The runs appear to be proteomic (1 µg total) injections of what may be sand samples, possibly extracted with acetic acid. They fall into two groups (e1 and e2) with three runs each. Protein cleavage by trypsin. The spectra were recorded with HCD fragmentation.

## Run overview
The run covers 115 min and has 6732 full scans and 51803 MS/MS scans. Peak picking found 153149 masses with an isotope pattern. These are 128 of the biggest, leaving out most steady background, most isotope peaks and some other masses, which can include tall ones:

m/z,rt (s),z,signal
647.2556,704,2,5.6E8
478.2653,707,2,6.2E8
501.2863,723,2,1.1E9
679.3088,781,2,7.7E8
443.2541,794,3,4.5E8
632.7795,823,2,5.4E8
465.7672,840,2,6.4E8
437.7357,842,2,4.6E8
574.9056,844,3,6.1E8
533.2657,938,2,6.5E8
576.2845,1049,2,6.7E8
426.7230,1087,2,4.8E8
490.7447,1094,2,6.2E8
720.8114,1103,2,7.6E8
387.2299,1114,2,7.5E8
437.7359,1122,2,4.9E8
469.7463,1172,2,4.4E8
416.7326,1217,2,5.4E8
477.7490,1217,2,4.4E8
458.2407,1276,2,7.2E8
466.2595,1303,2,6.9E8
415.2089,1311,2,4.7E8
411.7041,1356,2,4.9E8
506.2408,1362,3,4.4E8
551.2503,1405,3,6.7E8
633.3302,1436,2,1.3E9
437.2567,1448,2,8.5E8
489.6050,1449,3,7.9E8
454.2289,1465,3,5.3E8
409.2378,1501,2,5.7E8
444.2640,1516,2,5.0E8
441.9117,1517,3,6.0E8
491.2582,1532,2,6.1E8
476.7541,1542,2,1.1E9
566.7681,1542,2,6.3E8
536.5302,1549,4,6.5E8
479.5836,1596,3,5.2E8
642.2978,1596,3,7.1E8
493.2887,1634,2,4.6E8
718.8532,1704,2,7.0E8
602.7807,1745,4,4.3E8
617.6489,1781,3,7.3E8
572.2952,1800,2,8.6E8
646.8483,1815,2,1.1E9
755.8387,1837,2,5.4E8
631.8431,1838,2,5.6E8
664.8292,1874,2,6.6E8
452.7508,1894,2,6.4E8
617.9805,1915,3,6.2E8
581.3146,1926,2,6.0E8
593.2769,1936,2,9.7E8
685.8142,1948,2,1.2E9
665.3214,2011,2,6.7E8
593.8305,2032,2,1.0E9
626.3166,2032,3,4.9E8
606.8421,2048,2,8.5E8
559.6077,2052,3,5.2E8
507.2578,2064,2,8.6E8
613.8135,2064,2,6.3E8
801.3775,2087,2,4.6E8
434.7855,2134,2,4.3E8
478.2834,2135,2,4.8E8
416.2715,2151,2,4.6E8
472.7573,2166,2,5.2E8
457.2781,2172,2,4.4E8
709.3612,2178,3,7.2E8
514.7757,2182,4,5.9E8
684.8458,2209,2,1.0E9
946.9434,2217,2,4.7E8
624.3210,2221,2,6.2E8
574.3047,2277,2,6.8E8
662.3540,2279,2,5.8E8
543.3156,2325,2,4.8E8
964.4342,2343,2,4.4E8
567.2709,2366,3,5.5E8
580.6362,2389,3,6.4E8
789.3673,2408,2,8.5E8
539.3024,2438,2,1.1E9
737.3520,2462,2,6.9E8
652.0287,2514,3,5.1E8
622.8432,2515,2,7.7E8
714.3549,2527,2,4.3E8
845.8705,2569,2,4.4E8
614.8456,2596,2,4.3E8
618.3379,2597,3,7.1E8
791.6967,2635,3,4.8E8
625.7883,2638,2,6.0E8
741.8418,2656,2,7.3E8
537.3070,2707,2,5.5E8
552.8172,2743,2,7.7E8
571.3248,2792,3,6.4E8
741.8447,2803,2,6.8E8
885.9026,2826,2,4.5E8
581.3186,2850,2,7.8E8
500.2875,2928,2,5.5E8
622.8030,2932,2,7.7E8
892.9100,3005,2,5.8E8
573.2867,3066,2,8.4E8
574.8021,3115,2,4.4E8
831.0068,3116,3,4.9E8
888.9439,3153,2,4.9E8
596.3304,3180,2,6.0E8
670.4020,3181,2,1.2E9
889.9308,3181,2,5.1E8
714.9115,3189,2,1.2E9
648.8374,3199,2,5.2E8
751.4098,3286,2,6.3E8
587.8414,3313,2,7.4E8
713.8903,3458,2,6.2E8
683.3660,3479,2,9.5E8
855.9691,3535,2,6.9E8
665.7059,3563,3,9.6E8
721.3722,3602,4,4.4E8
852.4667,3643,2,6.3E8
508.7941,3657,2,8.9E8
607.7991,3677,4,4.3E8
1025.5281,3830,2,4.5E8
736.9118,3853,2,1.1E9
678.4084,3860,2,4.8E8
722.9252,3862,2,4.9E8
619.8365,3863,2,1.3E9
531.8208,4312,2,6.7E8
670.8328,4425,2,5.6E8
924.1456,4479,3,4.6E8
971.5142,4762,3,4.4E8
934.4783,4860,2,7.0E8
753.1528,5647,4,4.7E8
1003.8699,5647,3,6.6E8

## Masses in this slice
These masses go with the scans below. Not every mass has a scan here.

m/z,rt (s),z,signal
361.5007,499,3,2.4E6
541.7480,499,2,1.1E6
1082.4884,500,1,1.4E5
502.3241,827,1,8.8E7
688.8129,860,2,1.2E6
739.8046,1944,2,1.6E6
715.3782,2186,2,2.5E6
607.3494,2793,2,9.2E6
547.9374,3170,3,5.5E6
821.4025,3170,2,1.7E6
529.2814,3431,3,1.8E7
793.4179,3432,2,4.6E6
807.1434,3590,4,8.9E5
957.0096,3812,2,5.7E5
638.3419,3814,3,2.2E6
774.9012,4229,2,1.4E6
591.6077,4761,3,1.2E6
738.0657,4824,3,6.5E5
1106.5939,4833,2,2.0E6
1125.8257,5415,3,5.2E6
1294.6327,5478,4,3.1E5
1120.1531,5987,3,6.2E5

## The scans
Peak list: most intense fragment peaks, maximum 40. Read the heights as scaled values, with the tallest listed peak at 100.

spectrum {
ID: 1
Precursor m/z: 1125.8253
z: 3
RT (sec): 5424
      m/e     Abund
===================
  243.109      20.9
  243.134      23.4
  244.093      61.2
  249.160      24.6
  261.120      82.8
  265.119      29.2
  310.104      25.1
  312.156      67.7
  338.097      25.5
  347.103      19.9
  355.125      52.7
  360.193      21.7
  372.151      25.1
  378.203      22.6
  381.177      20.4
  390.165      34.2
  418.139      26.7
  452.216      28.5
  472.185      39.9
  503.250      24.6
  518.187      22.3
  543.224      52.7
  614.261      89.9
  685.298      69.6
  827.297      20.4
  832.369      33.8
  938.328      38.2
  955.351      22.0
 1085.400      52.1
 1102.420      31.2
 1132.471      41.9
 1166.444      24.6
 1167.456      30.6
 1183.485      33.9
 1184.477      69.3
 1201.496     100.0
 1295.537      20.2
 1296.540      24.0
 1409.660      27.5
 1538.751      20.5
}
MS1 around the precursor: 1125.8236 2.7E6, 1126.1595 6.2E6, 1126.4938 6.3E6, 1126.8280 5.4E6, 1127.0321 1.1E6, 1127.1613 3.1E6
Call: QSSC(cam)YSNQFVPVDC(cam)AAAFGNEYITYIENQ (fairly high)
Marked peaks: 261.120: y2; 390.165: y3; 503.250: y4; 827.297: b7; 955.351: b8; 1102.420: b9; 1201.496: b10; 243.109: y2-H2O; 244.093: y2-NH3; 372.151: y3-H2O; 938.328: b8-NH3; 1085.400: b9-NH3; 1183.485: b10-H2O; 1184.477: b10-NH3; 312.156: int(PVD); 347.103: int(DC(cam)A); 360.193: int(YIT-H2O); 378.203: int(YIT); 418.139: int(DC(cam)AA); 472.185: int(PVDC(cam)); 543.224: int(PVDC(cam)A); 614.261: int(PVDC(cam)AA)

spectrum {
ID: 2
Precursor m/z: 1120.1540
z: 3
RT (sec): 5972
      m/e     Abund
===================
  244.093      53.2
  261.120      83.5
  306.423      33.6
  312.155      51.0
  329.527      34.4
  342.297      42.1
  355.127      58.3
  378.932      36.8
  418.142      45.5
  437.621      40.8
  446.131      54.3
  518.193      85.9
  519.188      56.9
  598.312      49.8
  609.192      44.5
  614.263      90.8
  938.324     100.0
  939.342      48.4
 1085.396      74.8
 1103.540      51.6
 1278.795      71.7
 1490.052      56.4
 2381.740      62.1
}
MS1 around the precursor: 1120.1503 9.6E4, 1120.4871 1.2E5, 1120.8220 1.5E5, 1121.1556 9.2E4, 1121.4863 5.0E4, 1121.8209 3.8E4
Against scan 1, this peptide measures about 17.01 Da lighter. Shared peaks include that scan's y2. Moved by the same mass: scan 1's b8 to 938.324, b9 to 1085.396.
Call: (pyro)-QSSC(cam)YSNQFVPVDC(cam)AAAFGNEYITYIENQ (low)
Marked peaks: 261.120: y2; 446.131: b4; 609.192: b5; 938.324: b8; 1085.396: b9; 244.093: y2-NH3; 312.155: int(PVD)

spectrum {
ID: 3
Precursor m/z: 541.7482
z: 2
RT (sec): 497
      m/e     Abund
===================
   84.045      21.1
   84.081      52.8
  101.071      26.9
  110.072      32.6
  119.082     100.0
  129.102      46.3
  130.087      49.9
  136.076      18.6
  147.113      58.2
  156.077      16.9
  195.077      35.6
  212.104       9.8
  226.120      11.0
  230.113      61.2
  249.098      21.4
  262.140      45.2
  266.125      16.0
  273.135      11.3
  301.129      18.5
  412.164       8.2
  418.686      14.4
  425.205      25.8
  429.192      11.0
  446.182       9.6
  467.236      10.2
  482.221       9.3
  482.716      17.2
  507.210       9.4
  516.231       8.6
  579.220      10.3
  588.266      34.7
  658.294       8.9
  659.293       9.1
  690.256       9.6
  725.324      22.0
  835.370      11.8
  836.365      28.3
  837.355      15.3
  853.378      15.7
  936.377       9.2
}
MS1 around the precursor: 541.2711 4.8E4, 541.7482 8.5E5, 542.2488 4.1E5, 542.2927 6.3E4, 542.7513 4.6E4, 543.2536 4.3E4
Call: TQQHYYDK (high)
Marked peaks: 147.113: y1; 262.140: y2; 425.205: y3; 588.266: y4; 725.324: y5; 853.378: y6; 230.113: b2; 658.294: b5; 936.377: b7; 129.102: y1-H2O; 130.087: y1-NH3; 835.370: y6-H2O; 418.686: y6-NH3^2; 482.221: y7-H2O^2; 482.716: y7-NH3^2; 212.104: b2-H2O; 266.125: int(QH); 273.135: int(HY-CO); 301.129: int(HY); 579.220: int(HYYD); 84.045: Q-NH3 immonium; 84.081: K-NH3 immonium; 101.071: Q immonium; 110.072: H immonium; 136.076: Y immonium

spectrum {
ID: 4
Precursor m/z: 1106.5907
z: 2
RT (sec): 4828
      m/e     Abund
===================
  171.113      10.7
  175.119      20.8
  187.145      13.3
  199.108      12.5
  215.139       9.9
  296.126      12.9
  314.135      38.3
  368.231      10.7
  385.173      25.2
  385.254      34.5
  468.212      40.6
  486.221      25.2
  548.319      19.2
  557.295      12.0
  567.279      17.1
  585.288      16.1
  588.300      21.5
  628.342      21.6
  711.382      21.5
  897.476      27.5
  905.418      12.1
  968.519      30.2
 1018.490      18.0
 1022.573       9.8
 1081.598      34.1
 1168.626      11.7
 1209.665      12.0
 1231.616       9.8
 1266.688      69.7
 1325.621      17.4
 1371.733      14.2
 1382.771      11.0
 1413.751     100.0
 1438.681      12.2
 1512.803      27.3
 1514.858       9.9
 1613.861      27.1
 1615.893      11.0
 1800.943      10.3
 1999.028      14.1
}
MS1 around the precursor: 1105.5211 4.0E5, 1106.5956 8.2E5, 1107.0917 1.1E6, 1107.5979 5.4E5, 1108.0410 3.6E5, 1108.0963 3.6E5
Call: ITPTDATVFGQLASVYYPLR (high)
Marked peaks: 175.119: y1; 385.254: y3; 548.319: y4; 711.382: y5; 897.476: y7; 968.519: y8; 1081.598: y9; 1209.665: y10; 1266.688: y11; 1413.751: y12; 1512.803: y13; 1613.861: y14; 215.139: b2; 368.231: y3-NH3; 187.145: a2; 171.113: int(TP-CO); 199.108: int(TP); 296.126: int(PTD-H2O); 314.135: int(PTD); 385.173: int(PTDA); 486.221: int(PTDAT); 585.288: int(PTDATV)

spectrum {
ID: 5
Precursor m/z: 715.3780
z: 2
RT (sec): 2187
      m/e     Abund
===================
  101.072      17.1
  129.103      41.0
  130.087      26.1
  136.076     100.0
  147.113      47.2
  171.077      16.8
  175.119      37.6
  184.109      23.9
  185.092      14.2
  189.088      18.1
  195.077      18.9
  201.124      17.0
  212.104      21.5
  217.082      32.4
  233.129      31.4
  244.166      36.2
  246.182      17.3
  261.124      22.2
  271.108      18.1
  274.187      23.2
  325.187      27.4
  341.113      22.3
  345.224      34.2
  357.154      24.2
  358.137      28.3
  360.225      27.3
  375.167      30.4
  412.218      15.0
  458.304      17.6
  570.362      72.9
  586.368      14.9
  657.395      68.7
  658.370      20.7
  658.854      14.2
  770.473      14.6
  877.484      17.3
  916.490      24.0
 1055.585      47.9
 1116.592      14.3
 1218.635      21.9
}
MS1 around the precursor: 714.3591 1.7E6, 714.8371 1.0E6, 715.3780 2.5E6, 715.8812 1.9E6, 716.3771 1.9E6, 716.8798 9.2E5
Call: NPYGNNISPLNVK (high)
Marked peaks: 147.113: y1; 246.182: y2; 360.225: y3; 570.362: y5; 657.395: y6; 770.473: y7; 1055.585: y10; 212.104: b2; 375.167: b3; 129.103: y1-H2O; 130.087: y1-NH3; 195.077: b2-NH3; 357.154: b3-H2O; 358.137: b3-NH3; 184.109: a2; 185.092: int(SP); 201.124: int(IS); 233.129: int(PY-CO); 261.124: int(PY); 325.187: int(PLN); 412.218: int(NISP); 136.076: Y immonium

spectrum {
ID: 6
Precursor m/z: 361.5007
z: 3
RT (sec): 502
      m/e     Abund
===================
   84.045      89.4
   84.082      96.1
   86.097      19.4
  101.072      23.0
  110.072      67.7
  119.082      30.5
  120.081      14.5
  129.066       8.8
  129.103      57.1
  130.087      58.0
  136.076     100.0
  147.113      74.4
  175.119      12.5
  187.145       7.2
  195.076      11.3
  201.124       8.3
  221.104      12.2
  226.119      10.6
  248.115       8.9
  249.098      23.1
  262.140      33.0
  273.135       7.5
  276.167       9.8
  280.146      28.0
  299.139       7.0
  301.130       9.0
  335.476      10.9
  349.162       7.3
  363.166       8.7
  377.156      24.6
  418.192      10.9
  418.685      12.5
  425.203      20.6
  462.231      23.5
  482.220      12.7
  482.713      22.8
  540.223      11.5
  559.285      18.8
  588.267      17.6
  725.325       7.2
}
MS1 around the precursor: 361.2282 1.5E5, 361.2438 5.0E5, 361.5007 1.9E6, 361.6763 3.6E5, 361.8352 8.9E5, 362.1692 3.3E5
The same neutral mass as scan 3, in a different charge state and at about the same time. The peaks in common include scan 3's y1, y2, y3, y4 and y5.
Call: TQQHYYDK (high)
Marked peaks: 147.113: y1; 262.140: y2; 425.203: y3; 588.267: y4; 725.325: y5; 363.166: y5^2; 129.103: y1-H2O; 130.087: y1-NH3; 418.192: y6-H2O^2; 418.685: y6-NH3^2; 482.220: y7-H2O^2; 482.713: y7-NH3^2; 273.135: int(HY-CO); 301.130: int(HY); 84.045: Q-NH3 immonium; 84.082: K-NH3 immonium; 101.072: Q immonium; 110.072: H immonium; 136.076: Y immonium

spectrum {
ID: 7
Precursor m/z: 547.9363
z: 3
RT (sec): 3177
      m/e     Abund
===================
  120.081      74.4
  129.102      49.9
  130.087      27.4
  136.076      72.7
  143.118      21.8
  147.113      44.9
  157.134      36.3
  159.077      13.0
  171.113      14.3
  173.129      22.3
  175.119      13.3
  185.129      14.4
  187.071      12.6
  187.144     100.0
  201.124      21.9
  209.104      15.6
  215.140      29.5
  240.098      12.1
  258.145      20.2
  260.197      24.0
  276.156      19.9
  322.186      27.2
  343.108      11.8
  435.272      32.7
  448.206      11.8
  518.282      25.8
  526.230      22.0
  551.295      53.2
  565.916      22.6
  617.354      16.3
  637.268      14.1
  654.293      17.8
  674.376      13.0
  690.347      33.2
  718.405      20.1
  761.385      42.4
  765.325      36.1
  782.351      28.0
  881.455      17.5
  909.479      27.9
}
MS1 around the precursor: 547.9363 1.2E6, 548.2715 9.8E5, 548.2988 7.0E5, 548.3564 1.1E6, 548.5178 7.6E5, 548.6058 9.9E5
Call: KVEFADAVQQCFEK (high)
Marked peaks: 147.113: y1; 276.156: y2; 526.230: y4; 654.293: y5; 782.351: y6; 690.347: b6; 761.385: b7; 129.102: y1-H2O; 130.087: y1-NH3; 258.145: y2-H2O; 637.268: y5-NH3; 765.325: y6-NH3; 120.081: F immonium

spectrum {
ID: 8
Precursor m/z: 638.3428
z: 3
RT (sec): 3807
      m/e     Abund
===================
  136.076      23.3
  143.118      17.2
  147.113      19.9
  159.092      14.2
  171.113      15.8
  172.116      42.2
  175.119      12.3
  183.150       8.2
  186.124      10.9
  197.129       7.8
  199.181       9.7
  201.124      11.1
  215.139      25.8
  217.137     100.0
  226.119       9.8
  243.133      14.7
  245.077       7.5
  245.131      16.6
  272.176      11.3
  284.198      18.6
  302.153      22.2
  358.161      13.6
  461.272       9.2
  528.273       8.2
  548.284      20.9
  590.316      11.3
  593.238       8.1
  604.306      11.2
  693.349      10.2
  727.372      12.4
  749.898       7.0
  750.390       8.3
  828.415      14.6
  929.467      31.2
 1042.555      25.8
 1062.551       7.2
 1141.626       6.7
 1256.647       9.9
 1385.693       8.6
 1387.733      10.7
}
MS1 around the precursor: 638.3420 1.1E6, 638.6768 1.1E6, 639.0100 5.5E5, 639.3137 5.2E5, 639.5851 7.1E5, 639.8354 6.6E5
Call: MIGLLEDVITTHESNIK (high)
Marked peaks: 147.113: y1; 461.272: y4; 590.316: y5; 727.372: y6; 828.415: y7; 929.467: y8; 1042.555: y9; 1141.626: y10; 1256.647: y11; 1385.693: y12; 693.349: y12^2; 749.898: y13^2; 245.131: b2; 302.153: b3; 217.137: a2; 143.118: int(IG-CO); 171.113: int(IG); 197.129: int(IT-H2O); 215.139: int(IT); 243.133: int(LE); 245.077: int(ED); 284.198: int(IGL); 358.161: int(LED)

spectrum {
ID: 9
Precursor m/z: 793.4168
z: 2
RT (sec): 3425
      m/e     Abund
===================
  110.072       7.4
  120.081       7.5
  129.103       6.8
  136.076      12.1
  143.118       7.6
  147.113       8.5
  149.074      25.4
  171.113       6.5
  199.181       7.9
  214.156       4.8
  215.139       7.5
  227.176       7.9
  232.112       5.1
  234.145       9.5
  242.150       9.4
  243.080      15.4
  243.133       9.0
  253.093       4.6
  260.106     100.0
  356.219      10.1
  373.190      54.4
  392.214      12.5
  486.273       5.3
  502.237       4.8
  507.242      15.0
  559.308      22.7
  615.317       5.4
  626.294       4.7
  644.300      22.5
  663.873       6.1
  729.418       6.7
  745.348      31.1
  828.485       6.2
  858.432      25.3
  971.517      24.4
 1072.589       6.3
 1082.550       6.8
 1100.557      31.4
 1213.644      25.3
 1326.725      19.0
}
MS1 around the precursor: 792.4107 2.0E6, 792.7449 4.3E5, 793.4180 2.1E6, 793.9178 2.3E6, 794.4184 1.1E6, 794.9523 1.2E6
Call: MQLLEIITHDGTSK (high)
Marked peaks: 147.113: y1; 234.145: y2; 392.214: y4; 507.242: y5; 644.300: y6; 745.348: y7; 858.432: y8; 971.517: y9; 1100.557: y10; 1213.644: y11; 1326.725: y12; 663.873: y12^2; 260.106: b2; 373.190: b3; 486.273: b4; 615.317: b5; 129.103: y1-H2O; 626.294: y6-H2O; 1082.550: y10-H2O; 243.080: b2-NH3; 232.112: a2; 199.181: int(LL-CO); 214.156: int(QL-CO); 215.139: int(IT); 227.176: int(LL); 242.150: int(QL); 243.133: int(LE); 253.093: int(HD); 356.219: int(LLE); 110.072: H immonium

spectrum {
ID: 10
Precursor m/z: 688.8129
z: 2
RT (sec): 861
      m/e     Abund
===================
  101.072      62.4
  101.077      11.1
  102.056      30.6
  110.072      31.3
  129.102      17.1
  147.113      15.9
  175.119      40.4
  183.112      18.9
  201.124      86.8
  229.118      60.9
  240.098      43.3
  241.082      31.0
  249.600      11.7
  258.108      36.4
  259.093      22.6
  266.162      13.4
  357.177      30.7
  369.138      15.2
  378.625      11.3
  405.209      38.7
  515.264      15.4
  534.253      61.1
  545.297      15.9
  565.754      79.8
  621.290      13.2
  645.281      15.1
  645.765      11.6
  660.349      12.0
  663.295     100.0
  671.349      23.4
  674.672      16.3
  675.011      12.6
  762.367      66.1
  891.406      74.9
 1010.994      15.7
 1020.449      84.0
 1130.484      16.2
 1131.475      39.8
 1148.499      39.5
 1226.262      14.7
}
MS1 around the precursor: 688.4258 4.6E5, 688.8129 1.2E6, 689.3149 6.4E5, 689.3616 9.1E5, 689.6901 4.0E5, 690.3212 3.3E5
Call: VEQEEVEETER (high)
Marked peaks: 175.119: y1; 405.209: y3; 534.253: y4; 663.295: y5; 762.367: y6; 891.406: y7; 1020.449: y8; 1148.499: y9; 229.118: b2; 357.177: b3; 645.281: y5-H2O; 1131.475: y9-NH3; 565.754: y9-H2O^2; 201.124: a2; 240.098: int(EQ-H2O); 241.082: int(EE-H2O); 258.108: int(EQ); 259.093: int(EE); 101.072: Q immonium; 102.056: E immonium

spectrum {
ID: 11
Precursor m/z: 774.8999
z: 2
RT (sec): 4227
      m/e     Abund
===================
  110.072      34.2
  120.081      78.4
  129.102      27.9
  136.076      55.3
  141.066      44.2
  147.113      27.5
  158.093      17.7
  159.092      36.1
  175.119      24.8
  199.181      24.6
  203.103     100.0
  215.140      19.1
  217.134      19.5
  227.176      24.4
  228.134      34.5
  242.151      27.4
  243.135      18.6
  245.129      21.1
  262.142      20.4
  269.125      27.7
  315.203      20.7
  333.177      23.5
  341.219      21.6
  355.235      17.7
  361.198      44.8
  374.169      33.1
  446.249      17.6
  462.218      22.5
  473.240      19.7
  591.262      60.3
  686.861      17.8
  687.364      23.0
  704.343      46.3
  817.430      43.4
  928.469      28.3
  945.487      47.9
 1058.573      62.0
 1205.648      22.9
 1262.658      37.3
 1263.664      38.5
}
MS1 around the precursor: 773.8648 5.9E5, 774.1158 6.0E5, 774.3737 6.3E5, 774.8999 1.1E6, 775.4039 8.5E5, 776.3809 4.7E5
Call: GTQGFLQLIEEADK (high)
Marked peaks: 147.113: y1; 262.142: y2; 333.177: y3; 462.218: y4; 591.262: y5; 704.343: y6; 817.430: y7; 945.487: y8; 1058.573: y9; 1205.648: y10; 1262.658: y11; 129.102: y1-H2O; 928.469: y8-NH3; 686.861: y12-H2O^2; 141.066: b2-H2O; 269.125: b3-H2O; 199.181: int(LI-CO); 215.140: int(IE-CO); 227.176: int(LI); 242.151: int(LQ); 243.135: int(IE); 355.235: int(LQL); 120.081: F immonium; 687.364: y12-H2O^2 isotope; 1263.664: y11 isotope

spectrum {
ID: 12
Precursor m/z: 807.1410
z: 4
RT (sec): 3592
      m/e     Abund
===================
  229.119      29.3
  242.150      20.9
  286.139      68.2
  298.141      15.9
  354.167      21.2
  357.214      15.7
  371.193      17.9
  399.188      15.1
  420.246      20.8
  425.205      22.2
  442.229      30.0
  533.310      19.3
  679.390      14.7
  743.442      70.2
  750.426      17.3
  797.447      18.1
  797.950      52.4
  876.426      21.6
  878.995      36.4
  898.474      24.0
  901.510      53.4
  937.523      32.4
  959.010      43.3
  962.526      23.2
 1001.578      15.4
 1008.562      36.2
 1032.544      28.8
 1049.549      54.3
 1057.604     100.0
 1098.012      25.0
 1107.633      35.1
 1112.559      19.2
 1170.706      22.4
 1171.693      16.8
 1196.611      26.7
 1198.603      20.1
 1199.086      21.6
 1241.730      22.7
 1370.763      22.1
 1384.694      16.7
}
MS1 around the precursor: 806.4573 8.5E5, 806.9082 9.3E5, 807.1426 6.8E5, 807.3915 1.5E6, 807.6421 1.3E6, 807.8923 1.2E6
Call: VDAVDTTGAGDC(cam)FC(cam)GSLAAHLVAGHPISASIR (fairly high)
Marked peaks: 533.310: y5; 743.442: y7; 937.523: y9; 1008.562: y10; 1107.633: y11; 679.390: y13^2; 750.426: y15^2; 878.995: y18^2; 959.010: y19^2; 1032.544: y20^2; 1112.559: y21^2; 286.139: b3
Probably co-isolated: QLEAIGVSAEVINLR [z=2] - 242.150: b2; 371.193: b3; 442.229: b4; 901.510: y8; 1057.604: y10; 1241.730: y12; 1370.763: y13

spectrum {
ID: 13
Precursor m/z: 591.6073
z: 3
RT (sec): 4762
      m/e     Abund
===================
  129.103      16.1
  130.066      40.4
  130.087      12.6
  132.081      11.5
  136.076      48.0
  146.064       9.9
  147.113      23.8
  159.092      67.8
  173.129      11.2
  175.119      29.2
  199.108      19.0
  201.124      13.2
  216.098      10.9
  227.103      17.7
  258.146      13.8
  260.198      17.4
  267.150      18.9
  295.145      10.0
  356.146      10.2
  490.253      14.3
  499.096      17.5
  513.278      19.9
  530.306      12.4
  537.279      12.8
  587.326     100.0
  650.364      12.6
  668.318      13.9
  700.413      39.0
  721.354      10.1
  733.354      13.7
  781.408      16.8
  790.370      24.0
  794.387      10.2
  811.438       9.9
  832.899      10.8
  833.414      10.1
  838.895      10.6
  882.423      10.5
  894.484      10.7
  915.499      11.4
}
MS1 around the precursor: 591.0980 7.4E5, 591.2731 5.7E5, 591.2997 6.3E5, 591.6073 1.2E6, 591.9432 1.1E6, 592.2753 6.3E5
Call: FFSLEGDWGGWDDLK selected as M+1 (fairly high)
Marked peaks: 147.113: y1; 260.198: y2; 490.253: y4; 733.354: y6; 790.370: y7; 295.145: b2; 129.103: y1-H2O; 130.087: y1-NH3; 267.150: a2; 159.092: W immonium

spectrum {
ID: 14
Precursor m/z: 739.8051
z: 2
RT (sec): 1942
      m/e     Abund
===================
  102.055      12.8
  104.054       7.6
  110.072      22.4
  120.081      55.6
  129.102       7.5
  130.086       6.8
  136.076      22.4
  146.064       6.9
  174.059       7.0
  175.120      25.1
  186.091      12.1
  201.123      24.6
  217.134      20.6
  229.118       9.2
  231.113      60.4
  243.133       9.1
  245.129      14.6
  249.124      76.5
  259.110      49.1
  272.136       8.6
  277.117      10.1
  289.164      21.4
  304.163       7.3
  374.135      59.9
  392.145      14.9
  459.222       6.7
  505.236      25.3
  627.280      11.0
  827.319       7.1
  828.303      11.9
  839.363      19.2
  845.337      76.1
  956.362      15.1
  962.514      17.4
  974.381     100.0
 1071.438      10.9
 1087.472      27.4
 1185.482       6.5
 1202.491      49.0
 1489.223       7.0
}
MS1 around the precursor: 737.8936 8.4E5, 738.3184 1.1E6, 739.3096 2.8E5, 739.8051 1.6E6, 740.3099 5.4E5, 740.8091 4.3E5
Call: EFDLEN(-nh3)NESENR (very low) / EFDLENN(-nh3)ESENR (very low)
Too few site-determining ions to place the modification firmly.
Marked peaks (first sequence): 175.120: y1; 289.164: y2; 1087.472: y9; 1202.491: y10; 277.117: b2; 392.145: b3; 505.236: b4; 845.337: b7; 974.381: b8; 272.136: y2-NH3; 1185.482: y10-NH3; 259.110: b2-H2O; 374.135: b3-H2O; 827.319: b7-H2O; 828.303: b7-NH3; 956.362: b8-H2O; 102.055: a1; 249.124: a2; 201.123: int(DL-CO); 229.118: int(DL); 243.133: int(LE); 120.081: F immonium

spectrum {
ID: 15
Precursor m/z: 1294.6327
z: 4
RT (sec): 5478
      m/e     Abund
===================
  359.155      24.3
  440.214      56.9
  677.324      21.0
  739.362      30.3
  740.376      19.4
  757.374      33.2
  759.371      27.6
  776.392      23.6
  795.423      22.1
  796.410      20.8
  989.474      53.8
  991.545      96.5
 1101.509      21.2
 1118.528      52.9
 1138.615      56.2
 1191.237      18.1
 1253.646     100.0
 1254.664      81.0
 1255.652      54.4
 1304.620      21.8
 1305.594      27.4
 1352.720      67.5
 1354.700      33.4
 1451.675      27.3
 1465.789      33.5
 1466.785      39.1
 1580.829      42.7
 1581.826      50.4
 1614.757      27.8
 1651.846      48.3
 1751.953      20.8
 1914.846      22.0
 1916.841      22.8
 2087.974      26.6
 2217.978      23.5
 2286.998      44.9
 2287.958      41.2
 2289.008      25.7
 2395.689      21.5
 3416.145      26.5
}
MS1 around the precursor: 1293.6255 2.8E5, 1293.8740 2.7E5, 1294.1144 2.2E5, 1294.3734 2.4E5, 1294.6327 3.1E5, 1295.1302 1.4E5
Call: unknown

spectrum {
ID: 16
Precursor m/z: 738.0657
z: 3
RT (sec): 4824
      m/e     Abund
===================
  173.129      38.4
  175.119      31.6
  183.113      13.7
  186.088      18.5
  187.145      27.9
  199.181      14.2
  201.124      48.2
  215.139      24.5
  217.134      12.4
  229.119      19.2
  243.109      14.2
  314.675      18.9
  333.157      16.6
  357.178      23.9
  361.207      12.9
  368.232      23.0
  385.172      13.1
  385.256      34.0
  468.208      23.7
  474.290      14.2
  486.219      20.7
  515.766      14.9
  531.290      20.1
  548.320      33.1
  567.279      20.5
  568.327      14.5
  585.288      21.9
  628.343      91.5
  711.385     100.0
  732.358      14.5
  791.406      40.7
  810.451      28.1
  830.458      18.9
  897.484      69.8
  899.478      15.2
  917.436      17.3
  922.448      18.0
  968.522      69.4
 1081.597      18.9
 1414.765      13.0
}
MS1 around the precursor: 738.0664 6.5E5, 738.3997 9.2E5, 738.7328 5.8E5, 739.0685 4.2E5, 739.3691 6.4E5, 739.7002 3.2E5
The same neutral mass as scan 4, in a different charge state and at about the same time. Shared peaks include scan 4's b2, y1, y3, y4, y5, y7, y8 and y9.
Call: ITPTDATVFGQLASVYYPLR (fairly high)
Marked peaks: 175.119: y1; 385.256: y3; 548.320: y4; 711.385: y5; 810.451: y6; 897.484: y7; 968.522: y8; 1081.597: y9; 215.139: b2; 368.232: y3-NH3; 531.290: y4-NH3; 187.145: a2; 173.129: int(TV-CO); 183.113: int(TV-H2O); 186.088: int(GQ); 201.124: int(TV); 333.157: int(FGQ); 385.172: int(PTDA); 486.219: int(PTDAT); 585.288: int(PTDATV)

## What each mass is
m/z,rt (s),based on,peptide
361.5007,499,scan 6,TQQHYYDK
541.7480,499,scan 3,TQQHYYDK
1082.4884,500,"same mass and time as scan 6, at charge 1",TQQHYYDK
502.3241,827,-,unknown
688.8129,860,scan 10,VEQEEVEETER
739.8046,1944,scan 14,EFDLEN(-nh3)NESENR (only a guess)
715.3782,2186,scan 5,NPYGNNISPLNVK
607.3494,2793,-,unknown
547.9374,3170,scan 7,KVEFADAVQQCFEK
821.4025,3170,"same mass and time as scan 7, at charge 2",KVEFADAVQQCFEK
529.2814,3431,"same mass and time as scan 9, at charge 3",MQLLEIITHDGTSK
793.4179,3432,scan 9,MQLLEIITHDGTSK
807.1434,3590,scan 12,VDAVDTTGAGDC(cam)FC(cam)GSLAAHLVAGHPISASIR
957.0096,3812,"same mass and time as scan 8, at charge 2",MIGLLEDVITTHESNIK
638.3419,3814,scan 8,MIGLLEDVITTHESNIK
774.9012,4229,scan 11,GTQGFLQLIEEADK
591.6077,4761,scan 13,FFSLEGDWGGWDDLK selected as M+1
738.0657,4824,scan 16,ITPTDATVFGQLASVYYPLR
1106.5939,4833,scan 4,ITPTDATVFGQLASVYYPLR
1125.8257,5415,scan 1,QSSC(cam)YSNQFVPVDC(cam)AAAFGNEYITYIENQ
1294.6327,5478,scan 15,unknown
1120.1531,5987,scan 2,(pyro)-QSSC(cam)YSNQFVPVDC(cam)AAAFGNEYITYIENQ (uncertain)